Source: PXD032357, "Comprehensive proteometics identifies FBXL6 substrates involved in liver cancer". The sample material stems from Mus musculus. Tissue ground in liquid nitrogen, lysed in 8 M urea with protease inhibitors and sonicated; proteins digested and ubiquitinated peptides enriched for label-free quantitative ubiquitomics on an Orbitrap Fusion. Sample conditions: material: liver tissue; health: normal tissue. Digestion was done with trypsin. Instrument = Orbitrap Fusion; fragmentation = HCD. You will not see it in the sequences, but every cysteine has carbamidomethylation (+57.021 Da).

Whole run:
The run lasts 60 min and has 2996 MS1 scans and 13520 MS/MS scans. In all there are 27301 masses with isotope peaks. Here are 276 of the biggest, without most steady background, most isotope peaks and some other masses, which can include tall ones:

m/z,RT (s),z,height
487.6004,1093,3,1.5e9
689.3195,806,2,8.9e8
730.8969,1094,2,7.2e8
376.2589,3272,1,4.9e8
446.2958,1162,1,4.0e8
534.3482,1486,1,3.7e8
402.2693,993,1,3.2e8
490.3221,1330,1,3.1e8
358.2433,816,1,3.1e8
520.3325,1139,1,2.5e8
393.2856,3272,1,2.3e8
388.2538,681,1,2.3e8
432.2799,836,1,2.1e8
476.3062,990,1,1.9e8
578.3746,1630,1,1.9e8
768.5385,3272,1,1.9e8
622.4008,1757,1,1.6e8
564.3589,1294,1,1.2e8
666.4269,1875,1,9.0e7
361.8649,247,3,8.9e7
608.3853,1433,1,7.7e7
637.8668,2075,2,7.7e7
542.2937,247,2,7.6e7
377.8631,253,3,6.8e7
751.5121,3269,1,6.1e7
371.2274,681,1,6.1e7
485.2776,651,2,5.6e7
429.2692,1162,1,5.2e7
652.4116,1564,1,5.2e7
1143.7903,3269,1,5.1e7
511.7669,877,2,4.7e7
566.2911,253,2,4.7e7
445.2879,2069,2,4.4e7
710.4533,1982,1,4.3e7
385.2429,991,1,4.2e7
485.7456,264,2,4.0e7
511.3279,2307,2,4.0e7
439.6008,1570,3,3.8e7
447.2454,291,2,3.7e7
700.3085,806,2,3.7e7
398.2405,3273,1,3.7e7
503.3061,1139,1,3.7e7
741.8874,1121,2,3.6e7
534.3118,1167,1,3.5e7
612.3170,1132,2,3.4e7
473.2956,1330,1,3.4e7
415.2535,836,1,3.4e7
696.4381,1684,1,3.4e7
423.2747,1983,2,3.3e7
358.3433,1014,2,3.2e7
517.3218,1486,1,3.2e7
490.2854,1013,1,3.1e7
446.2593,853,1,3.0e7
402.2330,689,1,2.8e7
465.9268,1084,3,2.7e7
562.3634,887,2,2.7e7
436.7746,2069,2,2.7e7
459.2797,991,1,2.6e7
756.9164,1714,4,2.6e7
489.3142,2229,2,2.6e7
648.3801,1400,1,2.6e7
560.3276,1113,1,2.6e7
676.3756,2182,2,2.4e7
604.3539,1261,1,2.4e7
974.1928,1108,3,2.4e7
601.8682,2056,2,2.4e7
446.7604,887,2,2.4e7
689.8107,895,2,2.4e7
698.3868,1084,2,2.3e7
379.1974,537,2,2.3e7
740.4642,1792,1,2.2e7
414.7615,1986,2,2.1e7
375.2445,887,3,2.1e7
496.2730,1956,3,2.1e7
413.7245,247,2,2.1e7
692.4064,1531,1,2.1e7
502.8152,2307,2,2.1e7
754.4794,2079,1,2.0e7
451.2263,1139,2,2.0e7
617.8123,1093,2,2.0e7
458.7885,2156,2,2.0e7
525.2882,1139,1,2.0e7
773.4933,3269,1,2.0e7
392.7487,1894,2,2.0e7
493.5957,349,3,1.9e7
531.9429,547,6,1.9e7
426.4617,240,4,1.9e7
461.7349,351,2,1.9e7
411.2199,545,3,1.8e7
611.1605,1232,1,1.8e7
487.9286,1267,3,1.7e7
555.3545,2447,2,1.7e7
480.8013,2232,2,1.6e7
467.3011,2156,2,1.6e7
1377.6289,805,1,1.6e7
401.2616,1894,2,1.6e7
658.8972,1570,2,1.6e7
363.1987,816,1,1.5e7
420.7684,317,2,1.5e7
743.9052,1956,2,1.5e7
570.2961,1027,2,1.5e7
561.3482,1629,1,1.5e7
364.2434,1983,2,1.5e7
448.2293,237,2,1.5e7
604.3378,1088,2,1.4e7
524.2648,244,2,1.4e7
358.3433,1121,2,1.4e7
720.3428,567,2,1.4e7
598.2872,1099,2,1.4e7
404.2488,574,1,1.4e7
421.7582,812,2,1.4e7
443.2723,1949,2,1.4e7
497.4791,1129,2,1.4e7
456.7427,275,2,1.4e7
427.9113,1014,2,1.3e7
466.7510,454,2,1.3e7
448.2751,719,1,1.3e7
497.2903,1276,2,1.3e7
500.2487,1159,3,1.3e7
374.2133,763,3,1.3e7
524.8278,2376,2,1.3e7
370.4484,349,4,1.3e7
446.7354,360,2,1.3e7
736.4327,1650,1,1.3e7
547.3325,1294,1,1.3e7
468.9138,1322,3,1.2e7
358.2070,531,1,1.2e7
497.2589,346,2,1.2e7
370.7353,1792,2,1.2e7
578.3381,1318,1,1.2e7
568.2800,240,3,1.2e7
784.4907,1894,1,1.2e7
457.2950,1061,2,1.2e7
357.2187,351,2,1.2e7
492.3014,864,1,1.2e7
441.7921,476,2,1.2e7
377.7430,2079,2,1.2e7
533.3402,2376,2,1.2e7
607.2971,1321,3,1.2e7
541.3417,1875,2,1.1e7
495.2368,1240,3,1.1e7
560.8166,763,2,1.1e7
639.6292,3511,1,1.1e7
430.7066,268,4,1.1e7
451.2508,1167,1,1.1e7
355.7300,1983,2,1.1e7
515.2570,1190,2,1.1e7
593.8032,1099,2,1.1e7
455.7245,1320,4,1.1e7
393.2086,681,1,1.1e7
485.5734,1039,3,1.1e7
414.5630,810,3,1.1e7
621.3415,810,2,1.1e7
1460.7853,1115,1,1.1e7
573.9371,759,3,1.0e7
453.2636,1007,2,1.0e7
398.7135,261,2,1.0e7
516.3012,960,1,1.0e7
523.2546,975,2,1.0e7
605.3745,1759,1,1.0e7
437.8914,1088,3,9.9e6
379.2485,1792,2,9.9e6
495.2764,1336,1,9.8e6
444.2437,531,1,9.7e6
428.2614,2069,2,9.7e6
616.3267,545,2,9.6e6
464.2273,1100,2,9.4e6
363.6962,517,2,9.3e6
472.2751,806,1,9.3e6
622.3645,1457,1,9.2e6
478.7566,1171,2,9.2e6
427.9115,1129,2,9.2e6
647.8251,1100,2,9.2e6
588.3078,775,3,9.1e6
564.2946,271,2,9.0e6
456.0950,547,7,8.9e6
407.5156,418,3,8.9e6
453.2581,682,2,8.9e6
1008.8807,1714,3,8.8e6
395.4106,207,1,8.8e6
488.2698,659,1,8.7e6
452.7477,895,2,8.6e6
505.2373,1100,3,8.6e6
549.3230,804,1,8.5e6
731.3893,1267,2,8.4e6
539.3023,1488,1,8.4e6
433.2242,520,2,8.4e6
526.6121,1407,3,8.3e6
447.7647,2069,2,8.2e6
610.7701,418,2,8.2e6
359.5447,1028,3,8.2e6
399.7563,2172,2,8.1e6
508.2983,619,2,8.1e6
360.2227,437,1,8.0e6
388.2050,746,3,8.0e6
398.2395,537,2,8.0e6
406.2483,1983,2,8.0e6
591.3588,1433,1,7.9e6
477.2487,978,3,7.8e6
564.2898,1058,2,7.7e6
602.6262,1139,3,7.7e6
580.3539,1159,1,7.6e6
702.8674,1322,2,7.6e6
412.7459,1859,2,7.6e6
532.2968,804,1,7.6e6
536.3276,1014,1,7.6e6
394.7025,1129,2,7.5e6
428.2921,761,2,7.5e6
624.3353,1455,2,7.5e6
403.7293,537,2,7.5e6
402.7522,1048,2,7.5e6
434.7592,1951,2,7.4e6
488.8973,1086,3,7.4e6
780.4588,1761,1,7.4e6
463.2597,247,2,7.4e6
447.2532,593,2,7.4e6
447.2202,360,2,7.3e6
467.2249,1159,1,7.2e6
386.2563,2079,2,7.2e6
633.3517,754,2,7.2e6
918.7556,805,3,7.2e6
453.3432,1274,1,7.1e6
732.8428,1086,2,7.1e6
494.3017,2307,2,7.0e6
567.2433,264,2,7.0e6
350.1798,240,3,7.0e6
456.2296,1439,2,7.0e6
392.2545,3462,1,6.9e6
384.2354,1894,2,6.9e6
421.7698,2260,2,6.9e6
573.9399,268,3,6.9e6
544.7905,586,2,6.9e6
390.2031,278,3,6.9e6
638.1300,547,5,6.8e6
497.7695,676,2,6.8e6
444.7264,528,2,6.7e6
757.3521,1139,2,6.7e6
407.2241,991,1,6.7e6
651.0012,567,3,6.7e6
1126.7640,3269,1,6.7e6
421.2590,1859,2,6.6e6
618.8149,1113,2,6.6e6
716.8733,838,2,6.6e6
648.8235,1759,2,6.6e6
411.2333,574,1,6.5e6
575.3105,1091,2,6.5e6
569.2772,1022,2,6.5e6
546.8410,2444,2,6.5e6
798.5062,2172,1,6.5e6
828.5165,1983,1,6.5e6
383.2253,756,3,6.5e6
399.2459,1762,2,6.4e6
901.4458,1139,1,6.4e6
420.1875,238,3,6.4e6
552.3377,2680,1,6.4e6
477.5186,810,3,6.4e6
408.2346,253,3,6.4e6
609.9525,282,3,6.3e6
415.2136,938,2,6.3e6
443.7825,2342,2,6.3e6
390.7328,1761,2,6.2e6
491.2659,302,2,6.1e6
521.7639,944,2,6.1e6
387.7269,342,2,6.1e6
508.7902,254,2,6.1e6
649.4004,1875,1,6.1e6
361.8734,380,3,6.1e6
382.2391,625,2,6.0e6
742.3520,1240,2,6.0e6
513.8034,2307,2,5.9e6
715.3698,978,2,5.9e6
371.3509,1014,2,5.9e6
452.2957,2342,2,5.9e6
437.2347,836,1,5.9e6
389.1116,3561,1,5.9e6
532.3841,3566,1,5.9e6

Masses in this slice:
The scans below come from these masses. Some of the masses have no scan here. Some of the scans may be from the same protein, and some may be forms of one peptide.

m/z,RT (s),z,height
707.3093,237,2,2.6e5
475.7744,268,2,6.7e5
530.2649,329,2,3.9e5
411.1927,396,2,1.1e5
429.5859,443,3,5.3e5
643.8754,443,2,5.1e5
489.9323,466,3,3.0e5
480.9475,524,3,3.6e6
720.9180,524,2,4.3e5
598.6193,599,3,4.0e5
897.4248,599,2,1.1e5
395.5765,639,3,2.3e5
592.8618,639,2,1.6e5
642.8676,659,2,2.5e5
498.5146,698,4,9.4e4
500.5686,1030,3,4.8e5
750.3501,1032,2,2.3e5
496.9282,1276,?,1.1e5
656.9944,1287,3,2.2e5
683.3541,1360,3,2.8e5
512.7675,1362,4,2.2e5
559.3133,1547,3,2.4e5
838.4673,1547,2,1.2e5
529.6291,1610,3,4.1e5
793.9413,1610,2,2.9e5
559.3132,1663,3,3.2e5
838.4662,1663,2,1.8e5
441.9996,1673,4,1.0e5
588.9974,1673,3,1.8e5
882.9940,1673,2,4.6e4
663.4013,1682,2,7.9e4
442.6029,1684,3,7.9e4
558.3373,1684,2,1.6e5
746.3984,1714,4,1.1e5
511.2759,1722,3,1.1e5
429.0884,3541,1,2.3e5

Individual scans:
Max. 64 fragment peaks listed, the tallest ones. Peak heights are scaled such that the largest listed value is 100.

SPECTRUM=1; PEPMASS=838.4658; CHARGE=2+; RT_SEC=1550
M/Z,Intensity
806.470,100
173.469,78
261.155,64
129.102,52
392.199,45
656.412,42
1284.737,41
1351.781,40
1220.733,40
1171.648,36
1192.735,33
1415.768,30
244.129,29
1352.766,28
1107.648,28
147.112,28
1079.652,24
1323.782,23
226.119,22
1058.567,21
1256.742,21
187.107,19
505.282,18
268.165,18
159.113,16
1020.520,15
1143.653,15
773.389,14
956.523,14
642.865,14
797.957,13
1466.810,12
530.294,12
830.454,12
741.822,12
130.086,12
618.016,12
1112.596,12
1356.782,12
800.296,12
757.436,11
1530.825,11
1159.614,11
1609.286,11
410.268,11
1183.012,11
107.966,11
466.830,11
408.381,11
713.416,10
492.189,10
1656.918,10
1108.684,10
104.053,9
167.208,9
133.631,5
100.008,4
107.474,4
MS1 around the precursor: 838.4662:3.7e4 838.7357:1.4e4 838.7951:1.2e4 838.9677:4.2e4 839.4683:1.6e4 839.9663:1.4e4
What each peak is:
m/z 147.112: y1 +K
m/z 261.155: y2 +N
m/z 392.199: y3 +M
m/z 505.282: y4 +L
m/z 1020.520: y9
m/z 187.107: b2 +VS
m/z 656.412: b6
m/z 1058.567: b10
m/z 1171.648: b11 +L
m/z 1284.737: b12 +L
m/z 642.865: b12²⁺
m/z 1415.768: b13 +M
m/z 129.102: y1-H2O
m/z 130.086: y1-NH3
m/z 244.129: y2-NH3
m/z 956.523: y9-CH4SO
m/z 1159.614: y10-NH3
m/z 268.165: b3-H2O
m/z 1107.648: b11-CH4SO
m/z 1220.733: b12-CH4SO
m/z 1351.781: b13-CH4SO
m/z 159.113: a2
m/z 1143.653: a11
m/z 1256.742: a12
m/z 806.470: prec-CH4SO²⁺
m/z 104.053: imm. M
ID: VSVTIRPGM(ox)TLLMNK, 0.98
From: D-dopachrome decarboxylase (Ddt, O35215)

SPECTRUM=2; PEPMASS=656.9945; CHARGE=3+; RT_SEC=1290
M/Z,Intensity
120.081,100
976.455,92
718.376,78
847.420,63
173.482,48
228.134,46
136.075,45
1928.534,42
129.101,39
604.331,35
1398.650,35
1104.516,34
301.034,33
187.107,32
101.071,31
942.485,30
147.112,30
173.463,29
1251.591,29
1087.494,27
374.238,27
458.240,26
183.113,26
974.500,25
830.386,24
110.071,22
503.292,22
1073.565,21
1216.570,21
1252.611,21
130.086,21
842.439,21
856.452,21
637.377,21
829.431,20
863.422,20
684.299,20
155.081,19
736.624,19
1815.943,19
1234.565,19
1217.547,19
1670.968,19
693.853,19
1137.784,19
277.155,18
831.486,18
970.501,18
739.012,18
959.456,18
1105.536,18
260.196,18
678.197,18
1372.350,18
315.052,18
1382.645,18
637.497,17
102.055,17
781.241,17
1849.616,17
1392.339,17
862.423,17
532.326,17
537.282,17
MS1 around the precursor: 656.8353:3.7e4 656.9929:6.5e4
What each peak is:
m/z 147.112: y1 +K
m/z 260.196: y2 +L
m/z 374.238: y3 +N
m/z 604.331: y5 +TE
m/z 847.420: y7 +EN
m/z 976.455: y8 +E
m/z 1104.516: y9 +Q
m/z 1398.650: y11 +FF
m/z 228.134: b2 +IN
m/z 1251.591: b9
m/z 129.101: y1-H2O
m/z 130.086: y1-NH3
m/z 830.386: y7-NH3
m/z 1087.494: y9-NH3
m/z 862.423: y13-H2O²⁺
m/z 277.155: b4-H2O²⁺
m/z 1105.536: b8-NH3
m/z 1234.565: b9-NH3
m/z 537.282: internal K(gg)FF
m/z 101.071: imm. Q
m/z 102.055: imm. E
m/z 120.081: imm. F
ID: INTK(gg)FFQEENTENLK, 0.99
From: 26S proteasome non-ATPase regulatory subunit 12 (Psmd12, Q9D8W5)

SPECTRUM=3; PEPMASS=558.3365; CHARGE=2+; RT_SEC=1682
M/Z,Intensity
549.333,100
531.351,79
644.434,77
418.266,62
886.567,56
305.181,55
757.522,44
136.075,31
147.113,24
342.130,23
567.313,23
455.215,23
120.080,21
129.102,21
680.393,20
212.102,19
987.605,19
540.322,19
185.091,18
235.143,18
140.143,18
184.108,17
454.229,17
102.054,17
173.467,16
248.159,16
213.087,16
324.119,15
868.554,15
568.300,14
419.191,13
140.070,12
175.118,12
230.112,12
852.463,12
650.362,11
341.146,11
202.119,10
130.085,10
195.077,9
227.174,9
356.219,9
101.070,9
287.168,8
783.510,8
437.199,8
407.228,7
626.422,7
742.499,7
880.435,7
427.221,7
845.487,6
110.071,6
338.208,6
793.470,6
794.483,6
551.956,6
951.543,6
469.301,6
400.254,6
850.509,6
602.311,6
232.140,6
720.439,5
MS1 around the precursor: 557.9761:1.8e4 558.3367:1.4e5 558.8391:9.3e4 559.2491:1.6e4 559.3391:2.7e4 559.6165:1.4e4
What each peak is:
m/z 147.113: y1 +K
m/z 248.159: y2 +T
m/z 305.181: y3 +G
m/z 418.266: y4 +L
m/z 531.351: y5 +L
m/z 644.434: y6 +L
m/z 757.522: y7 +L
m/z 886.567: y8 +E
m/z 987.605: y9 +T
m/z 230.112: b2 +QT
m/z 129.102: y1-H2O
m/z 130.085: y1-NH3
m/z 287.168: y3-H2O
m/z 400.254: y4-H2O
m/z 626.422: y6-H2O
m/z 868.554: y8-H2O
m/z 212.102: b2-H2O
m/z 213.087: b2-NH3
m/z 341.146: b3-H2O
m/z 342.130: b3-NH3
m/z 454.229: b4-H2O
m/z 455.215: b4-NH3
m/z 567.313: b5-H2O
m/z 568.300: b5-NH3
m/z 680.393: b6-H2O
m/z 793.470: b7-H2O
m/z 850.509: b8-H2O
m/z 951.543: b9-H2O
m/z 101.070: a1
m/z 202.119: a2
m/z 549.333: prec-H2O²⁺
m/z 227.174: internal LL
m/z 338.208: internal ELL-H2O
m/z 356.219: internal ELL
m/z 469.301: internal ELLL
m/z 102.054: imm. E
ID: QTELLLLGTK, 0.99
From: Peroxisomal sarcosine oxidase (Pipox, Q9D826)

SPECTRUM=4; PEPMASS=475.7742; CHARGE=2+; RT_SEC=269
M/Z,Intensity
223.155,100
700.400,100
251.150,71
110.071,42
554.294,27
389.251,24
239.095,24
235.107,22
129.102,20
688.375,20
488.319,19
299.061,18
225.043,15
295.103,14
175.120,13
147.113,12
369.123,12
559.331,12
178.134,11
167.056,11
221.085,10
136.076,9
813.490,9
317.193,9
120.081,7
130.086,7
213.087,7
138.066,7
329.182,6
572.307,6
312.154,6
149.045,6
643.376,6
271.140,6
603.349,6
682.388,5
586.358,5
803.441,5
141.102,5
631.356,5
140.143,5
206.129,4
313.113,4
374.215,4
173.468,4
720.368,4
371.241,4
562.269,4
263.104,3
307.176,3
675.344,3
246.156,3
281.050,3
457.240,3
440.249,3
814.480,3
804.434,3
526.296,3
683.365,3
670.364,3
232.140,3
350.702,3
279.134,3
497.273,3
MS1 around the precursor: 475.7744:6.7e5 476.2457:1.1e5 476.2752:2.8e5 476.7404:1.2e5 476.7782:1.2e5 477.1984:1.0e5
What each peak is:
m/z 147.113: y1 +K
m/z 389.251: y2 +K(gg)
m/z 488.319: y3 +V
m/z 603.349: y4 +D
m/z 700.400: y5 +P
m/z 350.702: y5²⁺
m/z 813.490: y6 +L
m/z 251.150: b2 +HL
m/z 804.434: b6
m/z 129.102: y1-H2O
m/z 130.086: y1-NH3
m/z 371.241: y2-H2O
m/z 682.388: y5-H2O
m/z 223.155: a2
m/z 213.087: internal PD
m/z 312.154: internal PDV
m/z 457.240: internal DVK(gg)
m/z 554.294: internal PDVK(gg)
m/z 110.071: imm. H
ID: HLPDVK(gg)K, 0.99
From: All-trans-retinol 13,14-reductase (Retsat, Q64FW2)

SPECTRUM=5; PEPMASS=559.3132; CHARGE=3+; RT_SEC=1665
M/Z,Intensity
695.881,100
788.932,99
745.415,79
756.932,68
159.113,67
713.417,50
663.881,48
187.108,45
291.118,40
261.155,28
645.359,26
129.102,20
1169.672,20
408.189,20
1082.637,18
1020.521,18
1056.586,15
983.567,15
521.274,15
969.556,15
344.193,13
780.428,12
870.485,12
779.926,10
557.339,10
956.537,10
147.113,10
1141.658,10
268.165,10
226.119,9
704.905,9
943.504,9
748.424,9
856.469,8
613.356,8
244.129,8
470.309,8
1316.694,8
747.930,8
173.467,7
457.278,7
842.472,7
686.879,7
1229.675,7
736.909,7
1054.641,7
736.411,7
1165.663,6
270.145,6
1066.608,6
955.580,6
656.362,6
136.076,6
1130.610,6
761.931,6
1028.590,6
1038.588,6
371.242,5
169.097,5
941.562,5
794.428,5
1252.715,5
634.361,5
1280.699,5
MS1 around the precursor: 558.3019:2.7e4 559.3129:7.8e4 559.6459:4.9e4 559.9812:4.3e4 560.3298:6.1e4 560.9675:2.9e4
Same neutral mass as scan 1, in a different charge state, but 2 min later. A modification may sit on another residue here, which would move the fragments between the two sites. Recurring here: that scan's b2, y1, y2 and y9.
What each peak is:
m/z 147.113: y1 +K
m/z 261.155: y2 +N
m/z 408.189: y3 +M(ox)
m/z 521.274: y4 +L
m/z 634.361: y5 +L
m/z 1020.521: y9
m/z 645.359: y11²⁺ +IR
m/z 695.881: y12²⁺ +T
m/z 745.415: y13²⁺ +V
m/z 788.932: y14²⁺ +S
m/z 187.108: b2 +VS
m/z 129.102: y1-H2O
m/z 244.129: y2-NH3
m/z 344.193: y3-CH4SO
m/z 457.278: y4-CH4SO
m/z 613.356: y11-CH4SO²⁺
m/z 663.881: y12-CH4SO²⁺
m/z 686.879: y12-H2O²⁺
m/z 713.417: y13-CH4SO²⁺
m/z 736.411: y13-H2O²⁺
m/z 736.909: y13-NH3²⁺
m/z 756.932: y14-CH4SO²⁺
m/z 779.926: y14-H2O²⁺
m/z 169.097: b2-H2O
m/z 268.165: b3-H2O
m/z 159.113: a2
m/z 371.242: internal TIR
m/z 470.309: internal VTIR
m/z 780.428: y14-H2O²⁺ isotope
ID: VSVTIRPGMTLLM(ox)NK, 0.99
From: D-dopachrome decarboxylase (Ddt, O35215)

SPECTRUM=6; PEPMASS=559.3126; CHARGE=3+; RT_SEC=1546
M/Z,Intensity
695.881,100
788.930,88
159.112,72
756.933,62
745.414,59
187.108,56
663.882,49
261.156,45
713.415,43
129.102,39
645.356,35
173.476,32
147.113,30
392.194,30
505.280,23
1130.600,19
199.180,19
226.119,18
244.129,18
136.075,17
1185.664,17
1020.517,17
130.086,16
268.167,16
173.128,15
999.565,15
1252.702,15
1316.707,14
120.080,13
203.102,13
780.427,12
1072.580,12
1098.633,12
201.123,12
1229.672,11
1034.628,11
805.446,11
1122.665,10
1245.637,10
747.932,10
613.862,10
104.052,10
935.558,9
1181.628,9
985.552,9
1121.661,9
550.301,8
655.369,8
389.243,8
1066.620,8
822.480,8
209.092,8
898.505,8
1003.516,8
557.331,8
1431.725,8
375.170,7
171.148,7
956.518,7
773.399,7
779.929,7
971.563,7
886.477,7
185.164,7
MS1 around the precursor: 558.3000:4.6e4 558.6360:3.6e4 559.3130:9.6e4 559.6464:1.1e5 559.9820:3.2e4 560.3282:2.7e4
The same neutral mass as scan 1, in a different charge state and at about the same time. Shared peaks include scan 1's b2, y1, y2, y3, y4 and y9.
What each peak is:
m/z 147.113: y1 +K
m/z 261.156: y2 +N
m/z 392.194: y3 +M
m/z 505.280: y4 +L
m/z 1020.517: y9
m/z 645.356: y11²⁺ +IR
m/z 695.881: y12²⁺ +T
m/z 745.414: y13²⁺ +V
m/z 788.930: y14²⁺ +S
m/z 187.108: b2 +VS
m/z 129.102: y1-H2O
m/z 130.086: y1-NH3
m/z 244.129: y2-NH3
m/z 375.170: y3-NH3
m/z 956.518: y9-CH4SO
m/z 663.882: y12-CH4SO²⁺
m/z 713.415: y13-CH4SO²⁺
m/z 756.933: y14-CH4SO²⁺
m/z 779.929: y14-H2O²⁺
m/z 268.167: b3-H2O
m/z 159.112: a2
m/z 173.128: internal VT-CO
m/z 201.123: internal VT
m/z 104.052: imm. M
m/z 780.427: y14-H2O²⁺ isotope
ID: VSVTIRPGM(ox)TLLMNK, 0.98
From: D-dopachrome decarboxylase (Ddt, O35215)

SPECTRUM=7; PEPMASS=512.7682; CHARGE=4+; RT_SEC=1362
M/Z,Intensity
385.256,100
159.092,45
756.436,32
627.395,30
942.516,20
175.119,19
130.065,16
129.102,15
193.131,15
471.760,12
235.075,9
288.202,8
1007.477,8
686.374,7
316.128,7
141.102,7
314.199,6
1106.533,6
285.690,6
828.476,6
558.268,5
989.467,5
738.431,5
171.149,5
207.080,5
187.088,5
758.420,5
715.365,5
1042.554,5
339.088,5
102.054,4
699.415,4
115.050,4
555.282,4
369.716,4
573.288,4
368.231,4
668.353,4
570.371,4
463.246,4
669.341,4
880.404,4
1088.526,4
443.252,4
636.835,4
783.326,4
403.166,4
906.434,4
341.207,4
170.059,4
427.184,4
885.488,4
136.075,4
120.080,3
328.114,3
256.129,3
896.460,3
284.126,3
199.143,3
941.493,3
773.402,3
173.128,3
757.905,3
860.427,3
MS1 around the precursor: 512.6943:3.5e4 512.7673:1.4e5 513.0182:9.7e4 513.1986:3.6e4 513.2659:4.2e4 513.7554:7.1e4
What each peak is:
m/z 175.119: y1 +R
m/z 288.202: y2 +L
m/z 385.256: y3 +P
m/z 193.131: y3²⁺
m/z 627.395: y4 +K(gg)
m/z 314.199: y4²⁺
m/z 756.436: y5 +E
m/z 942.516: y6 +W
m/z 471.760: y6²⁺
m/z 757.905: y11²⁺
m/z 235.075: b2 +M(ox)S
m/z 906.434: b8
m/z 1007.477: b9 +T
m/z 1106.533: b10 +V
m/z 368.231: y3-NH3
m/z 738.431: y5-H2O
m/z 369.716: y5-H2O²⁺
m/z 463.246: y6-NH3²⁺
m/z 403.166: b4-H2O
m/z 989.467: b9-H2O
m/z 1088.526: b10-H2O
m/z 207.080: a2
m/z 316.128: internal WE
m/z 558.268: internal WEK(gg)
m/z 102.054: imm. E
m/z 159.092: imm. W
ID: M(ox)SSVLKDETVWEK(gg)PLR, 0.99
From: Cytochrome P450 2D10 (Cyp2d10, P24456) (or a close relative)

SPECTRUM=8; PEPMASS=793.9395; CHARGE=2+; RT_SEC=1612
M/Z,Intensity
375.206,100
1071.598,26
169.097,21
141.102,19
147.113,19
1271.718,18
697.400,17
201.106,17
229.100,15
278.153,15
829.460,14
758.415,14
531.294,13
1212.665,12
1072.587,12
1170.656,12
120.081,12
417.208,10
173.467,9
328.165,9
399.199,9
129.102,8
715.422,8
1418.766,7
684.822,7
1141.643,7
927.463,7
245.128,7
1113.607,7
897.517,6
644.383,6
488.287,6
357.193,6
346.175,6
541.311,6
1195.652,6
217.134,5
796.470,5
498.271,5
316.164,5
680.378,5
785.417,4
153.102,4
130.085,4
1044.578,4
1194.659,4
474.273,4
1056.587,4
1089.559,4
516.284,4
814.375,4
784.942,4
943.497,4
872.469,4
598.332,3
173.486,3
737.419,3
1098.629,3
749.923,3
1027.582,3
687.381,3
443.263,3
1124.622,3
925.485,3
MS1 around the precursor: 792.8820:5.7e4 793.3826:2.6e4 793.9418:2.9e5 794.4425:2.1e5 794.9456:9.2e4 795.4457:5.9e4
What each peak is:
m/z 147.113: y1 +K
m/z 278.153: y2 +M
m/z 375.206: y3 +P
m/z 474.273: y4 +V
m/z 531.294: y5 +G
m/z 644.383: y6 +L
m/z 715.422: y7 +A
m/z 829.460: y8 +N
m/z 1071.598: y9 +K(gg)
m/z 1170.656: y10 +V
m/z 1271.718: y11 +T
m/z 1418.766: y12 +F
m/z 169.097: b2 +AP
m/z 316.164: b3 +F
m/z 417.208: b4 +T
m/z 516.284: b5 +V
m/z 758.415: b6 +K(gg)
m/z 872.469: b7 +N
m/z 943.497: b8 +A
m/z 1056.587: b9 +L
m/z 1113.607: b10 +G
m/z 1212.665: b11 +V
m/z 129.102: y1-H2O
m/z 130.085: y1-NH3
m/z 357.193: y3-H2O
m/z 399.199: b4-H2O
m/z 498.271: b5-H2O
m/z 925.485: b8-H2O
m/z 1194.659: b11-H2O
m/z 1195.652: b11-NH3
m/z 598.332: b11-NH3²⁺
m/z 141.102: a2
m/z 488.287: a5
m/z 784.942: prec-H2O²⁺
m/z 785.417: prec-NH3²⁺
m/z 201.106: internal PM-CO
m/z 217.134: internal PF-CO
m/z 229.100: internal PM
m/z 245.128: internal PF
m/z 328.165: internal PFT-H2O
m/z 346.175: internal PFT
m/z 443.263: internal TVK(gg)
m/z 541.311: internal K(gg)NAL
m/z 687.381: internal PFTVK(gg)
m/z 120.081: imm. F
ID: APFTVK(gg)NALGVPMK, 0.98
From: Intermembrane lipid transfer protein VPS13C (Vps13c, Q8BX70)

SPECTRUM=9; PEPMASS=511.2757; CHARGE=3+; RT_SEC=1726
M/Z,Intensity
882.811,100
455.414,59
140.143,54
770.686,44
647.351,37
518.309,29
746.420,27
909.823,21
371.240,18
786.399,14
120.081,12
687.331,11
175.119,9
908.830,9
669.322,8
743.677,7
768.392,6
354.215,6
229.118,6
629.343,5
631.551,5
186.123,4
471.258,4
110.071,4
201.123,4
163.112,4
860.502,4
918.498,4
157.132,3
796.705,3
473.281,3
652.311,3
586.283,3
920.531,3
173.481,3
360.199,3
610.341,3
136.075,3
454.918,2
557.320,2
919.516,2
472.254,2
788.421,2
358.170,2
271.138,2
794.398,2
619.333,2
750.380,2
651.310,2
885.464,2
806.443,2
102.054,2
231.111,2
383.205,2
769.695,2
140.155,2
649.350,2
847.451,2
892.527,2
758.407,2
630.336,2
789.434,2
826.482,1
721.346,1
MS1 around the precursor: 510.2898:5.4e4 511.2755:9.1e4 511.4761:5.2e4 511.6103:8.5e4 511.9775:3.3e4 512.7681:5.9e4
What each peak is:
m/z 175.119: y1 +R
m/z 371.240: y3 +PV
m/z 186.123: y3²⁺
m/z 518.309: y4 +F
m/z 647.351: y5 +E
m/z 746.420: y6 +V
m/z 358.170: b2 +DK(gg)
m/z 471.258: b3 +L
m/z 586.283: b4 +D
m/z 687.331: b5 +T
m/z 786.399: b6 +V
m/z 885.464: b7 +V
m/z 354.215: y3-NH3
m/z 629.343: y5-H2O
m/z 669.322: b5-H2O
m/z 768.392: b6-H2O
m/z 758.407: a6
m/z 102.054: imm. E
m/z 120.081: imm. F
ID: DK(gg)LDTVVEFPVR, 0.99
From: Ubiquitin carboxyl-terminal hydrolase 4 (Usp4, P35123)

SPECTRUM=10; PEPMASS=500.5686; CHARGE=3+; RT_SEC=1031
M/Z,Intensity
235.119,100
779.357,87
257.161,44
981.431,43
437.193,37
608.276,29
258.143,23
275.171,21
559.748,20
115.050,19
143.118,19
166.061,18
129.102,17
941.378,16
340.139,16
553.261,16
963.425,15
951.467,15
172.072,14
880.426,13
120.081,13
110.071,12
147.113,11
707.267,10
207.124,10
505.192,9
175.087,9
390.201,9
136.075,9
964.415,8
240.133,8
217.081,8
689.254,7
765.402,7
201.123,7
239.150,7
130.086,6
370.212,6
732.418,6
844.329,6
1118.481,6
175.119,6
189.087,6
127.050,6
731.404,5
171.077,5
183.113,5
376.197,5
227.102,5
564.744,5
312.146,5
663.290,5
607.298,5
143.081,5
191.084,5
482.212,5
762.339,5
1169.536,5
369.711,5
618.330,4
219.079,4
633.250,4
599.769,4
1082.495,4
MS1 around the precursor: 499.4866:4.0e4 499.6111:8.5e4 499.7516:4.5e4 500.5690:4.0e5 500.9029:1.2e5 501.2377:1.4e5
What each peak is:
m/z 175.119: y1 +R
m/z 376.197: y3 +NS
m/z 618.330: y4 +K(gg)
m/z 765.402: y5 +F
m/z 880.426: y6 +D
m/z 951.467: y7 +A
m/z 1082.495: y8 +M
m/z 1169.536: y9 +S
m/z 217.081: b2 +TD
m/z 553.261: b9-H2O²⁺
m/z 189.087: a2
m/z 120.081: imm. F
ID: TDISMADFK(gg)NSR as its M+1 isotope, 0.90
From: Polymeric immunoglobulin receptor (Pigr, O70570)

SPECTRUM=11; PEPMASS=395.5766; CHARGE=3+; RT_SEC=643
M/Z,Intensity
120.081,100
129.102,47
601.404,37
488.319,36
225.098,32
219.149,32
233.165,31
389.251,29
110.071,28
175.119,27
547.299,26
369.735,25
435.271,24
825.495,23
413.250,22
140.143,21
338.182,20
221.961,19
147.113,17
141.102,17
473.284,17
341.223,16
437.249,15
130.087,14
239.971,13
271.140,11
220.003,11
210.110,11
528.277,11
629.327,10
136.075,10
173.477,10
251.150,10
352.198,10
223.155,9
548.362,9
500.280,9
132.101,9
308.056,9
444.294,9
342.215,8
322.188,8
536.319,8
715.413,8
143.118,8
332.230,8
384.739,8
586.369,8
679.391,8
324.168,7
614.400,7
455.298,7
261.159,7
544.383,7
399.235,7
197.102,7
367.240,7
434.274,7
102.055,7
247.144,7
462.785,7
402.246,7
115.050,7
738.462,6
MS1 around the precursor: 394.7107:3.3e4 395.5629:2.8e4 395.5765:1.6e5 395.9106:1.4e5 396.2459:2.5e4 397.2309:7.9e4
What each peak is:
m/z 147.113: y1 +K
m/z 389.251: y2 +K(gg)
m/z 488.319: y3 +V
m/z 601.404: y4 +I
m/z 738.462: y5 +H
m/z 369.735: y5²⁺
m/z 825.495: y6 +S
m/z 413.250: y6²⁺
m/z 462.785: y7²⁺ +V
m/z 536.319: y8²⁺ +F
m/z 261.159: b2 +LF
m/z 129.102: y1-H2O
m/z 130.087: y1-NH3
m/z 342.215: b3-H2O
m/z 679.391: b6-H2O
m/z 233.165: a2
m/z 332.230: a3
m/z 197.102: internal SH-CO
m/z 219.149: internal FV-CO
m/z 223.155: internal HI-CO
m/z 225.098: internal SH
m/z 247.144: internal FV
m/z 251.150: internal HI
m/z 324.168: internal VSH
m/z 338.182: internal SHI
m/z 437.249: internal VSHI
m/z 455.298: internal IVK(gg)
m/z 110.071: imm. H
m/z 120.081: imm. F
ID: LFVSHIVK(gg)K, 0.99
From: Cytochrome P450 2J5 (Cyp2j5, O54749)

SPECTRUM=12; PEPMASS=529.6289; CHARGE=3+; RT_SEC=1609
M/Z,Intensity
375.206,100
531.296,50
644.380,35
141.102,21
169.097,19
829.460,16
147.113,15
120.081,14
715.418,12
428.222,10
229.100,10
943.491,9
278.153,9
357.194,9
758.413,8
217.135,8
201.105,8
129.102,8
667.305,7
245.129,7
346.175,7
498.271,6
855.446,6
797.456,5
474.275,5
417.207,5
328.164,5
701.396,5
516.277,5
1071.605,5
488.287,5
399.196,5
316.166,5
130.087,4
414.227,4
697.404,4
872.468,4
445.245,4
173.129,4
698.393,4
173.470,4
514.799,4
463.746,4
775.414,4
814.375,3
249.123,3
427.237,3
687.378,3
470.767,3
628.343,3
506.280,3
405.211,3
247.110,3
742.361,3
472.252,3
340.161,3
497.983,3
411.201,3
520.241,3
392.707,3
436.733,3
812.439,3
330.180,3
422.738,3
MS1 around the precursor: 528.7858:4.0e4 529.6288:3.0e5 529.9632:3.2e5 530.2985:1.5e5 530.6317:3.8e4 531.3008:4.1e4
Same neutral mass as scan 8, at another charge and at about the same time. The peaks in common include that scan's y2, y3, y4, y5, y6, y7, y8 and y9.
What each peak is:
m/z 147.113: y1 +K
m/z 278.153: y2 +M
m/z 375.206: y3 +P
m/z 474.275: y4 +V
m/z 531.296: y5 +G
m/z 644.380: y6 +L
m/z 715.418: y7 +A
m/z 829.460: y8 +N
m/z 1071.605: y9 +K(gg)
m/z 169.097: b2 +AP
m/z 316.166: b3 +F
m/z 516.277: b5 +TV
m/z 758.413: b6 +K(gg)
m/z 872.468: b7 +N
m/z 436.733: b7²⁺
m/z 943.491: b8 +A
m/z 472.252: b8²⁺
m/z 129.102: y1-H2O
m/z 130.087: y1-NH3
m/z 357.194: y3-H2O
m/z 698.393: y7-NH3
m/z 812.439: y8-NH3
m/z 498.271: b5-H2O
m/z 855.446: b7-NH3
m/z 428.222: b7-NH3²⁺
m/z 463.746: b8-NH3²⁺
m/z 141.102: a2
m/z 488.287: a5
m/z 201.105: internal PM-CO
m/z 217.135: internal PF-CO
m/z 229.100: internal PM
m/z 245.129: internal PF
m/z 249.123: internal FT
m/z 328.164: internal PFT-H2O
m/z 346.175: internal PFT
m/z 445.245: internal PFTV
m/z 687.378: internal PFTVK(gg)
m/z 120.081: imm. F
ID: APFTVK(gg)NALGVPMK, 0.99
From: Intermembrane lipid transfer protein VPS13C (Vps13c, Q8BX70)

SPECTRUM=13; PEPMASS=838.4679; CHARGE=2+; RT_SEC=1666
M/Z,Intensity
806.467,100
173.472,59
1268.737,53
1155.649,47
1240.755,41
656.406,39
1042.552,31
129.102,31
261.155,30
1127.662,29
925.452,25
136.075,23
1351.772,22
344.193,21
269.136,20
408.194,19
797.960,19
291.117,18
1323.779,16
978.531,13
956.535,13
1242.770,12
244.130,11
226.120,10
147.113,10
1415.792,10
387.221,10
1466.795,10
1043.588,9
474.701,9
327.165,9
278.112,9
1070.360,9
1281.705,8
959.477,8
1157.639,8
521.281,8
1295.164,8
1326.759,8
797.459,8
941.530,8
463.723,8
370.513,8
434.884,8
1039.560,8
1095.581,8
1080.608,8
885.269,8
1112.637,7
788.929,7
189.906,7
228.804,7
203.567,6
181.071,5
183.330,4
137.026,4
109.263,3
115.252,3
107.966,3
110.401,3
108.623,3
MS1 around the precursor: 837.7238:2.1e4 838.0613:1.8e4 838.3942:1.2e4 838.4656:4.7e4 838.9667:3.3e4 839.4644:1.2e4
Same neutral mass as scan 5, in a different charge state and at about the same time. Recurring here: that scan's y1, y2, y3, y4 and y14²⁺.
What each peak is:
m/z 147.113: y1 +K
m/z 261.155: y2 +N
m/z 408.194: y3 +M(ox)
m/z 521.281: y4 +L
m/z 788.929: y14²⁺
m/z 387.221: b4
m/z 656.406: b6 +IR
m/z 941.530: b9 +PGM
m/z 1042.552: b10 +T
m/z 1155.649: b11 +L
m/z 1268.737: b12 +L
m/z 1415.792: b13 +M(ox)
m/z 129.102: y1-H2O
m/z 244.130: y2-NH3
m/z 344.193: y3-CH4SO
m/z 1326.759: y12-CH4SO
m/z 1351.772: b13-CH4SO
m/z 1127.662: a11
m/z 806.467: prec-CH4SO²⁺
ID: VSVTIRPGMTLLM(ox)NK, 0.99
From: D-dopachrome decarboxylase (Ddt, O35215)

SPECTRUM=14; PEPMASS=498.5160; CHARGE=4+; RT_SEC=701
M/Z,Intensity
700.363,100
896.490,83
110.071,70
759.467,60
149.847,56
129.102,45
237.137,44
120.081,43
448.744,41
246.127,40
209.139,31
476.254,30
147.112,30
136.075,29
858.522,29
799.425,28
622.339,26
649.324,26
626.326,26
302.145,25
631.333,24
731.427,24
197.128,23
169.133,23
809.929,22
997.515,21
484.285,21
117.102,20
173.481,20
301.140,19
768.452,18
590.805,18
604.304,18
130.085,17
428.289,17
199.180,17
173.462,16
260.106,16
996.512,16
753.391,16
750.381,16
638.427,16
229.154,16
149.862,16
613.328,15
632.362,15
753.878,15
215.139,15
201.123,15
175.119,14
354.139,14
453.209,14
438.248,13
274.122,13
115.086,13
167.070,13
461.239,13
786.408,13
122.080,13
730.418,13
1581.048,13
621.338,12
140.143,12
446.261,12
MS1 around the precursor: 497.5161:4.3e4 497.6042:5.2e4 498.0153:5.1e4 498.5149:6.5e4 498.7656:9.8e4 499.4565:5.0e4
What each peak is:
m/z 147.112: y1 +K
m/z 484.285: y4 +HVT
m/z 613.328: y5 +E
m/z 700.363: y6 +S
m/z 799.425: y7 +V
m/z 896.490: y8 +P
m/z 448.744: y8²⁺
m/z 997.515: y9 +T
m/z 753.391: y12²⁺ +HEK(gg)
m/z 809.929: y13²⁺ +L
m/z 631.333: y15³⁺ +CL
m/z 260.106: b2 +VC
m/z 129.102: y1-H2O
m/z 130.085: y1-NH3
m/z 354.139: internal SEH
m/z 453.209: internal VSEH
m/z 649.324: internal PVSEHV
m/z 110.071: imm. H
ID: VCLLHEK(gg)TPVSEHVTK, 0.99
From: Albumin (Alb, P07724)

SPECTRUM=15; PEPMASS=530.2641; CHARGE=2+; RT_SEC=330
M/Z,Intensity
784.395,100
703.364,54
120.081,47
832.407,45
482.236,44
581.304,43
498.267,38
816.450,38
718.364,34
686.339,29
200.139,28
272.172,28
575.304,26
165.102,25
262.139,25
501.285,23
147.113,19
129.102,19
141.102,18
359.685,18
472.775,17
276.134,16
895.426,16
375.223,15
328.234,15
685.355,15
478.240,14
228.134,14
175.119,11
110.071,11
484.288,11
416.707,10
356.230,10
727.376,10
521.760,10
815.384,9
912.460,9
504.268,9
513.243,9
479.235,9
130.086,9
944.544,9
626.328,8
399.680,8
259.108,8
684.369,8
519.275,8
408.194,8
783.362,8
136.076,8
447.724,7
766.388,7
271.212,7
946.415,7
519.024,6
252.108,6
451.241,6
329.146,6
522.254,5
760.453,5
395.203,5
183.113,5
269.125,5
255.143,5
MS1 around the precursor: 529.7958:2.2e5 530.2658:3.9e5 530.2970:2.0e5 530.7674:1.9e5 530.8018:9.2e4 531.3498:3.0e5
What each peak is:
m/z 175.119: y1 +R
m/z 272.172: y2 +P
m/z 498.267: y4 +PE
m/z 626.328: y5 +Q
m/z 727.376: y6 +T
m/z 784.395: y7 +G
m/z 912.460: y8 +Q
m/z 276.134: b2 +FQ
m/z 255.143: y2-NH3
m/z 766.388: y7-H2O
m/z 895.426: y8-NH3
m/z 447.724: y8-H2O²⁺
m/z 259.108: b2-NH3
m/z 120.081: imm. F
ID: FQGTQPEPR, 0.99
From: 3-mercaptopyruvate sulfurtransferase (Mpst, Q99J99)
Probable co-eluting peptide: NLNHVSYGR (2+, m/z 530.27): b2 228.134, y3 395.203, b4 479.235, y4 482.236, y5 581.304, y6 718.364, y7 832.407

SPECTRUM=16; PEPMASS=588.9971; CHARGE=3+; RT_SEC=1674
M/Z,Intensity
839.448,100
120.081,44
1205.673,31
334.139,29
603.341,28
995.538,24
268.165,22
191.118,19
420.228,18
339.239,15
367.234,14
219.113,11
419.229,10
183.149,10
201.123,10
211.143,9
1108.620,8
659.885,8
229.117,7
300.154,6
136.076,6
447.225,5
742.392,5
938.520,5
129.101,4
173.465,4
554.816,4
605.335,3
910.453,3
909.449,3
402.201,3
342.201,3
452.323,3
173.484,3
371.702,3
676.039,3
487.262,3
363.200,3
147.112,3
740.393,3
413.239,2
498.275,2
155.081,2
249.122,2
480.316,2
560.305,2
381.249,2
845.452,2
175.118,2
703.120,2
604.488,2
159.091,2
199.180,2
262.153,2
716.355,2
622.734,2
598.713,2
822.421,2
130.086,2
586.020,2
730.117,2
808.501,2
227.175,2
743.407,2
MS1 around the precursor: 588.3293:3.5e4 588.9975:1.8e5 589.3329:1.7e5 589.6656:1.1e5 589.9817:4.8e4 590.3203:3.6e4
What each peak is:
m/z 175.118: y1 +R
m/z 262.153: y2 +S
m/z 363.200: y3 +T
m/z 605.335: y4 +K(gg)
m/z 742.392: y5 +H
m/z 371.702: y5²⁺
m/z 839.448: y6 +P
m/z 420.228: y6²⁺
m/z 938.520: y7 +V
m/z 995.538: y8 +G
m/z 498.275: y8²⁺
m/z 1108.620: y9 +L
m/z 554.816: y9²⁺
m/z 1205.673: y10 +P
m/z 603.341: y10²⁺
m/z 659.885: y11²⁺ +L
m/z 219.113: b2 +FA
m/z 334.139: b3 +D
m/z 447.225: b4 +I
m/z 560.305: b5 +L
m/z 822.421: y6-NH3
m/z 743.407: b13-H2O²⁺
m/z 191.118: a2
m/z 419.229: a4
m/z 183.149: internal LP-CO
m/z 199.180: internal IL-CO
m/z 201.123: internal DI-CO
m/z 211.143: internal LP
m/z 227.175: internal IL
m/z 229.117: internal DI
m/z 268.165: internal PLG
m/z 300.154: internal ADI
m/z 342.201: internal DIL
m/z 367.234: internal PLGV
m/z 381.249: internal LPLG
m/z 413.239: internal ADIL
m/z 120.081: imm. F
ID: FADILPLGVPHK(gg)TSR, 0.99
From: Cytochrome P450 (Cyp2d22, Q9JKY7)

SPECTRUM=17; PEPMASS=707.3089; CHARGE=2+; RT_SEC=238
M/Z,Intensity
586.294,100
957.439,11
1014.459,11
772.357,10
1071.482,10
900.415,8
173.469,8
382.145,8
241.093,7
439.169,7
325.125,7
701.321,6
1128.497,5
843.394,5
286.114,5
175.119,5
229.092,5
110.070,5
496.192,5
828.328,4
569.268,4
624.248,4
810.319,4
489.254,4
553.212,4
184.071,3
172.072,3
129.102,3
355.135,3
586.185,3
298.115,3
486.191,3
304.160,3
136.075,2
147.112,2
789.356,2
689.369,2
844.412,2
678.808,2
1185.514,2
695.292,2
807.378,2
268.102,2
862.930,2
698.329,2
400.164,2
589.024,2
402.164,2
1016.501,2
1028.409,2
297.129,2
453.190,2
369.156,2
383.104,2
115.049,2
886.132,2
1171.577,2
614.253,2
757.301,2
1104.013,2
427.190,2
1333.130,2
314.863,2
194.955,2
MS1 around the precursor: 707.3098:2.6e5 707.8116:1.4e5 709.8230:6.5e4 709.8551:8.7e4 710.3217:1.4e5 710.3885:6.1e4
What each peak is:
m/z 175.119: y1 +R
m/z 304.160: y2 +E
m/z 586.294: y5 +PGQ
m/z 701.321: y6 +D
m/z 772.357: y7 +A
m/z 843.394: y8 +A
m/z 900.415: y9 +G
m/z 957.439: y10 +G
m/z 1014.459: y11 +G
m/z 1071.482: y12 +G
m/z 1128.497: y13 +G
m/z 1185.514: y14 +G
m/z 115.049: b2 +GG
m/z 172.072: b3 +G
m/z 229.092: b4 +G
m/z 286.114: b5 +G
m/z 828.328: b13
m/z 569.268: y5-NH3
m/z 268.102: b5-H2O
m/z 325.125: b6-H2O
m/z 382.145: b7-H2O
m/z 439.169: b8-H2O
m/z 496.192: b9-H2O
m/z 553.212: b10-H2O
m/z 624.248: b11-H2O
m/z 695.292: b12-H2O
m/z 810.319: b13-H2O
ID: GGGGGGGGGGAADPGQER, 0.99
From: UPF0696 protein C11orf68 homolog (Bles03, Q8VD62)

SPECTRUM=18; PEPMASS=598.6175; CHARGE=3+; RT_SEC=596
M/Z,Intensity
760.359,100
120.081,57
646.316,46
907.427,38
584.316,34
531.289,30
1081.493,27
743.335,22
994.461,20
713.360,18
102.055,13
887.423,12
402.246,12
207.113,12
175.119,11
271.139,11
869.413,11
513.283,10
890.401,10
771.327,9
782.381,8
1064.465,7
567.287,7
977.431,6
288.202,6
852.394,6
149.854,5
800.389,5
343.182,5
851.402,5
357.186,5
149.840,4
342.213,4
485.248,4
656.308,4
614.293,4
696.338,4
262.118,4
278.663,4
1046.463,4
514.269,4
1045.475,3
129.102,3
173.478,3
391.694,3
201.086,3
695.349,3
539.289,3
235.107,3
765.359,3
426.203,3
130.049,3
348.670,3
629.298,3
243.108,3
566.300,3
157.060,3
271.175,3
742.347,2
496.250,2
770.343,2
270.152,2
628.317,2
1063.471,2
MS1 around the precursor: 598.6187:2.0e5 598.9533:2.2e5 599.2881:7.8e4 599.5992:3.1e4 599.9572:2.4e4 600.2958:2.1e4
What each peak is:
m/z 175.119: y1 +R
m/z 288.202: y2 +L
m/z 402.246: y3 +N
m/z 531.289: y4 +E
m/z 646.316: y5 +D
m/z 760.359: y6 +N
m/z 907.427: y7 +F
m/z 994.461: y8 +S
m/z 1081.493: y9 +S
m/z 342.213: b2 +VK(gg)
m/z 513.283: b4 +GN
m/z 584.316: b5 +A
m/z 713.360: b6 +E
m/z 357.186: b6²⁺
m/z 800.389: b7 +S
m/z 887.423: b8 +S
m/z 271.175: y2-NH3
m/z 742.347: y6-H2O
m/z 743.335: y6-NH3
m/z 890.401: y7-NH3
m/z 977.431: y8-NH3
m/z 1064.465: y9-NH3
m/z 496.250: b4-NH3
m/z 566.300: b5-H2O
m/z 567.287: b5-NH3
m/z 695.349: b6-H2O
m/z 696.338: b6-NH3
m/z 348.670: b6-NH3²⁺
m/z 782.381: b7-H2O
m/z 391.694: b7-H2O²⁺
m/z 869.413: b8-H2O
m/z 201.086: internal AE
m/z 207.113: internal SF-CO
m/z 235.107: internal SF
m/z 243.108: internal GNA
m/z 262.118: internal FN
m/z 485.248: internal K(gg)GNA
m/z 102.055: imm. E
m/z 120.081: imm. F
ID: VK(gg)GNAESSFNDENLR, 0.99
From: Cytochrome P450 2D10 (Cyp2d10, P24456)

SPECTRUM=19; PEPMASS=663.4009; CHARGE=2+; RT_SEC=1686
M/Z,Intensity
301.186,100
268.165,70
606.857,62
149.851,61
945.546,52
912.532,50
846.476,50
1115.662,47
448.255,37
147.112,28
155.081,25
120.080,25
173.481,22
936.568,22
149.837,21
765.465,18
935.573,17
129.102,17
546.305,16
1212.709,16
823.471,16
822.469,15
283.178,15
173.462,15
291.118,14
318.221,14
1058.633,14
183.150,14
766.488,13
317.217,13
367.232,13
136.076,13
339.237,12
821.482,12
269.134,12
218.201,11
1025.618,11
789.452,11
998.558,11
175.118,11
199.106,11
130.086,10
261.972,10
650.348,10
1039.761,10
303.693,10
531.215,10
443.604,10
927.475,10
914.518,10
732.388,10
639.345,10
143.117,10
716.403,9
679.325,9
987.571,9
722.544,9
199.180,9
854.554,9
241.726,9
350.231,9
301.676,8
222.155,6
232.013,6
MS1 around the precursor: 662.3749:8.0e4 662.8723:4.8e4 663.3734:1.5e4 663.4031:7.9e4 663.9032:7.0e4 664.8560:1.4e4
What each peak is:
m/z 147.112: y1 +K
m/z 301.186: y3 +PG
m/z 448.255: y4 +F
m/z 789.452: y6 +K(gg)V
m/z 846.476: y7 +G
m/z 945.546: y8 +V
m/z 1058.633: y9 +L
m/z 1115.662: y10 +G
m/z 1212.709: y11 +P
m/z 606.857: y11²⁺
m/z 268.165: b3 +IPG
m/z 1025.618: b9
m/z 129.102: y1-H2O
m/z 130.086: y1-NH3
m/z 283.178: y3-H2O
m/z 183.150: a2
m/z 155.081: internal PG
m/z 367.232: internal PGLV
m/z 546.305: internal GK(gg)VF
m/z 120.080: imm. F
ID: IPGLVGK(gg)VFPGK, 0.99
From: Cytochrome P450 (Cyp2d22, Q9JKY7)

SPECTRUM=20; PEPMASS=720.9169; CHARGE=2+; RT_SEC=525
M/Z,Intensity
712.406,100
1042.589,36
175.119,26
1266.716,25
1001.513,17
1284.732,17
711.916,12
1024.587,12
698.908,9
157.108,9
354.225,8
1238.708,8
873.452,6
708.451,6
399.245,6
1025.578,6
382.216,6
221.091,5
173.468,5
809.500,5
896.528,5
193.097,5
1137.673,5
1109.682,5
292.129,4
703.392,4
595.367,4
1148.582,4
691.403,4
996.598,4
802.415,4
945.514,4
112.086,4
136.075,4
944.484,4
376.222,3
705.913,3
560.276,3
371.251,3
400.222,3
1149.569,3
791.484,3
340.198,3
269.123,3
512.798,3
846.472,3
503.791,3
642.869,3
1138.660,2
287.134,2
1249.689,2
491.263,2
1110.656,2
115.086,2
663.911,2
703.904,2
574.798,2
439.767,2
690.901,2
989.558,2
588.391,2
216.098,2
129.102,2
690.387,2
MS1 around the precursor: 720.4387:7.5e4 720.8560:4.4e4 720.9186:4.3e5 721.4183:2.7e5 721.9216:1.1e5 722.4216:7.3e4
What each peak is:
m/z 175.119: y1 +R
m/z 846.472: y7
m/z 1042.589: y9 +PV
m/z 1284.732: y10 +K(gg)
m/z 642.869: y10²⁺
m/z 399.245: b2 +RK(gg)
m/z 595.367: b4 +PV
m/z 708.451: b5 +L
m/z 809.500: b6 +T
m/z 896.528: b7 +S
m/z 1024.587: b8 +Q
m/z 512.798: b8²⁺
m/z 1137.673: b9 +L
m/z 1266.716: b10 +E
m/z 157.108: y1-H2O
m/z 287.134: y2-NH3
m/z 400.222: y3-NH3
m/z 382.216: b2-NH3
m/z 791.484: b6-H2O
m/z 439.767: b7-H2O²⁺
m/z 503.791: b8-H2O²⁺
m/z 1249.689: b10-NH3
m/z 371.251: a2
m/z 996.598: a8
m/z 1109.682: a9
m/z 711.916: prec-H2O²⁺
m/z 712.406: prec-NH3²⁺
m/z 216.098: internal SQ
m/z 340.198: internal K(gg)P
m/z 112.086: imm. R-NH3
ID: RK(gg)PVLTSQLER, 0.99
From: Aldehyde dehydrogenase family 16 member A1 (Aldh16a1, Q571I9)

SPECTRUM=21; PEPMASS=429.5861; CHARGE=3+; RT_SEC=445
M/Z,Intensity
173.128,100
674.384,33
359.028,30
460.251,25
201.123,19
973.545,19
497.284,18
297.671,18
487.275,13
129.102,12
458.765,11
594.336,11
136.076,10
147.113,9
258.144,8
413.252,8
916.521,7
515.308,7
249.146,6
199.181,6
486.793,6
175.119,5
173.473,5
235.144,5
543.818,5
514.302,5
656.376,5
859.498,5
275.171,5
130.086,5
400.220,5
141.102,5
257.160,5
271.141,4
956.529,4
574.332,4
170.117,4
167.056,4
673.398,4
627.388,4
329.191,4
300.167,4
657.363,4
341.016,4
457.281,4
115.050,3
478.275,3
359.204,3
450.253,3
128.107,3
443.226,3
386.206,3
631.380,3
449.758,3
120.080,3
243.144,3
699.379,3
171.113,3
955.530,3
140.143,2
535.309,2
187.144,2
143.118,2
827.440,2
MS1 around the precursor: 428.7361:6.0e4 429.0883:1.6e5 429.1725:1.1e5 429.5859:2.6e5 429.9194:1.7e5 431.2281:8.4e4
What each peak is:
m/z 147.113: y1 +K
m/z 916.521: y8
m/z 458.765: y8²⁺
m/z 973.545: y9 +G
m/z 487.275: y9²⁺
m/z 543.818: y10²⁺ +L
m/z 201.123: b2 +TV
m/z 535.309: b10²⁺
m/z 129.102: y1-H2O
m/z 130.086: y1-NH3
m/z 400.220: y4-NH3
m/z 449.758: y8-H2O²⁺
m/z 450.253: y8-NH3²⁺
m/z 955.530: y9-H2O
m/z 478.275: y9-H2O²⁺
m/z 173.128: a2
m/z 271.141: internal AQA
ID: TVLGLTREAQAK, 0.85
From: Olfactory receptor (Or51e1, Q8VGZ7)

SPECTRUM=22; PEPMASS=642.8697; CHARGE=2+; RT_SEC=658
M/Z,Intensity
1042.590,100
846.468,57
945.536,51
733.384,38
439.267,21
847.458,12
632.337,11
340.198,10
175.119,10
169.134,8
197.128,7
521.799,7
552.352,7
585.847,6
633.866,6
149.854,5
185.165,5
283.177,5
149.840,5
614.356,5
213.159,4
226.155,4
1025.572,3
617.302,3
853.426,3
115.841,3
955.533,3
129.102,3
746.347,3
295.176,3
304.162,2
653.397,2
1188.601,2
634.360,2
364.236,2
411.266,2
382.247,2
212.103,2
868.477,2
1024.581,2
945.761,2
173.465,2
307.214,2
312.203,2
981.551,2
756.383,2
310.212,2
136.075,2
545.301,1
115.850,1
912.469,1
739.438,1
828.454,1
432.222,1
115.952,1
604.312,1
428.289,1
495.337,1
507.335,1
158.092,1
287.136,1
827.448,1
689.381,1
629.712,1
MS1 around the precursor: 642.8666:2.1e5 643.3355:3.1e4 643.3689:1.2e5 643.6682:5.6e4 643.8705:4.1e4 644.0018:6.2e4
Relative to scan 20, the neutral mass is about 156.09 Da lighter. The peaks in common include scan 20's y1, y7 and y9. Shifted by that mass: that scan's b4 to 439.267 (b3 here), b5 to 552.352 (b4 here), b6 to 653.397 (b5 here).
What each peak is:
m/z 175.119: y1 +R
m/z 304.162: y2 +E
m/z 545.301: y4 +QL
m/z 632.337: y5 +S
m/z 733.384: y6 +T
m/z 846.468: y7 +L
m/z 945.536: y8 +V
m/z 1042.590: y9 +P
m/z 521.799: y9²⁺
m/z 340.198: b2 +K(gg)P
m/z 439.267: b3 +V
m/z 552.352: b4 +L
m/z 653.397: b5 +T
m/z 158.092: y1-NH3
m/z 287.136: y2-NH3
m/z 828.454: y7-H2O
m/z 1024.581: y9-H2O
m/z 1025.572: y9-NH3
m/z 312.203: a2
m/z 633.866: prec-H2O²⁺
m/z 634.360: prec-NH3²⁺
m/z 169.134: internal PV-CO
m/z 185.165: internal VL-CO
m/z 197.128: internal PV
m/z 213.159: internal VL
m/z 310.212: internal PVL
ID: K(gg)PVLTSQLER, 0.99
From: Aldehyde dehydrogenase family 16 member A1 (Aldh16a1, Q571I9)

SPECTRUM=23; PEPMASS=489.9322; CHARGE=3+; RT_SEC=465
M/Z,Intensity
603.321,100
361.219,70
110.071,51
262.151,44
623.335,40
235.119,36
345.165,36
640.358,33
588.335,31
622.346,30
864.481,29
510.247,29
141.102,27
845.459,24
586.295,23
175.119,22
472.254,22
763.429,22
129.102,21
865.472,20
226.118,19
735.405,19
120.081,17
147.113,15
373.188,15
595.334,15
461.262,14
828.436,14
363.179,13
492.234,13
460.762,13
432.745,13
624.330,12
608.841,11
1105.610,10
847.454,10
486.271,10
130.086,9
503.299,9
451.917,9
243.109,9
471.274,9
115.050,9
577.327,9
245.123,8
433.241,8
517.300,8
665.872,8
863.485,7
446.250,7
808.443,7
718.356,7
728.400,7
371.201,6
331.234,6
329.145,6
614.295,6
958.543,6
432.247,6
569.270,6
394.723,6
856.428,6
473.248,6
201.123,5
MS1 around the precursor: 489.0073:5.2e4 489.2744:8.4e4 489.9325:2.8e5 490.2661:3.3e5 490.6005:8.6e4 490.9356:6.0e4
What each peak is:
m/z 175.119: y1 +R
m/z 262.151: y2 +S
m/z 361.219: y3 +V
m/z 603.321: y5 +NQ
m/z 845.459: y6 +K(gg)
m/z 958.543: y7 +L
m/z 1105.610: y8 +F
m/z 665.872: y10²⁺ +PQ
m/z 235.119: b2 +HP
m/z 363.179: b3 +Q
m/z 510.247: b4 +F
m/z 623.335: b5 +L
m/z 865.472: b6 +K(gg)
m/z 433.241: b6²⁺
m/z 245.123: y2-NH3
m/z 472.254: y4-NH3
m/z 586.295: y5-NH3
m/z 828.436: y6-NH3
m/z 345.165: b3-H2O
m/z 492.234: b4-H2O
m/z 847.454: b6-H2O
m/z 595.334: a5
m/z 226.118: internal PQ
m/z 243.109: internal NQ
m/z 373.188: internal PQF
m/z 486.271: internal PQFL
m/z 503.299: internal FLK(gg)
m/z 110.071: imm. H
m/z 120.081: imm. F
ID: HPQFLK(gg)NQVSR, 0.99
From: Lathosterol oxidase (Sc5d, O88822)

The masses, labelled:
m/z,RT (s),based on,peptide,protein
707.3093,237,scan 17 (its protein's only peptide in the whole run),GGGGGGGGGGAADPGQER,Bles03 (rests on one peptide)
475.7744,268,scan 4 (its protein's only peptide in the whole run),HLPDVK(gg)K,Retsat (rests on one peptide)
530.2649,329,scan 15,FQGTQPEPR,Mpst
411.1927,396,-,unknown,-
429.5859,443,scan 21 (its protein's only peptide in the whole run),TVLGLTREAQAK,Or51e1 (rests on one peptide)
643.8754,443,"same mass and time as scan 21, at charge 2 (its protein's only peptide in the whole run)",TVLGLTREAQAK,Or51e1 (rests on one peptide)
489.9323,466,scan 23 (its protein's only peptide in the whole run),HPQFLK(gg)NQVSR,Sc5d (rests on one peptide)
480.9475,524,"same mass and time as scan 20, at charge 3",RK(gg)PVLTSQLER,Aldh16a1
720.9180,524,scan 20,RK(gg)PVLTSQLER,Aldh16a1
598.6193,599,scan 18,VK(gg)GNAESSFNDENLR,Cyp2d10
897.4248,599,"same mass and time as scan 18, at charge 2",VK(gg)GNAESSFNDENLR,Cyp2d10
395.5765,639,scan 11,LFVSHIVK(gg)K,Cyp2j5
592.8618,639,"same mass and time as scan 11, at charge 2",LFVSHIVK(gg)K,Cyp2j5
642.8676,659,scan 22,K(gg)PVLTSQLER,Aldh16a1
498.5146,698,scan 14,VCLLHEK(gg)TPVSEHVTK,Alb
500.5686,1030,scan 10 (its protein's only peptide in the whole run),TDISMADFK(gg)NSR as its M+1 isotope,Pigr (rests on one peptide)
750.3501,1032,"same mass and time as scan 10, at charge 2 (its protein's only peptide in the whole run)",TDISMADFK(gg)NSR as its M+1 isotope,Pigr (rests on one peptide)
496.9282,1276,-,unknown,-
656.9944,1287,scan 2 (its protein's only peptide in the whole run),INTK(gg)FFQEENTENLK,Psmd12 (rests on one peptide)
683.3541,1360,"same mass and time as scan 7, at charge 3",M(ox)SSVLKDETVWEK(gg)PLR,Cyp2d10 (or a close relative)
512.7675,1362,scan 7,M(ox)SSVLKDETVWEK(gg)PLR,Cyp2d10 (or a close relative)
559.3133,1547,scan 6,VSVTIRPGM(ox)TLLMNK,Ddt
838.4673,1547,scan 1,VSVTIRPGM(ox)TLLMNK,Ddt
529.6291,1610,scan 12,APFTVK(gg)NALGVPMK,Vps13c
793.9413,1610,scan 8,APFTVK(gg)NALGVPMK,Vps13c
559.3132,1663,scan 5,VSVTIRPGMTLLM(ox)NK,Ddt
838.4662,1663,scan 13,VSVTIRPGMTLLM(ox)NK,Ddt
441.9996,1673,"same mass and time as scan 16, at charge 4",FADILPLGVPHK(gg)TSR,Cyp2d22
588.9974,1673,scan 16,FADILPLGVPHK(gg)TSR,Cyp2d22
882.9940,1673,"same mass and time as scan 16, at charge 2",FADILPLGVPHK(gg)TSR,Cyp2d22
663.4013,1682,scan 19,IPGLVGK(gg)VFPGK,Cyp2d22
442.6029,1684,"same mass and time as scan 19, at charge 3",IPGLVGK(gg)VFPGK,Cyp2d22
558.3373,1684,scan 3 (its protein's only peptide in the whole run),QTELLLLGTK,Pipox (rests on one peptide)
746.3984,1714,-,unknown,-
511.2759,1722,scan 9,DK(gg)LDTVVEFPVR,Usp4
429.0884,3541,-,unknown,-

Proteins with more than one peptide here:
- Scans 7 and 18: 2 peptides of Cytochrome P450 2D10 (Cyp2d10, P24456). These scans cover residues 285-299 and 402-417 of its 504 residues. 1 of the peptides could also come from a close relative.
- Scans 16 and 19: 2 peptides of Cytochrome P450 (Cyp2d22, Q9JKY7). These scans cover residues 236-247 and 369-383 of its 500 residues.
- Scans 20 and 22: 2 peptides of Aldehyde dehydrogenase family 16 member A1 (Aldh16a1, Q571I9). These scans cover residues 602-612 of its 802 residues.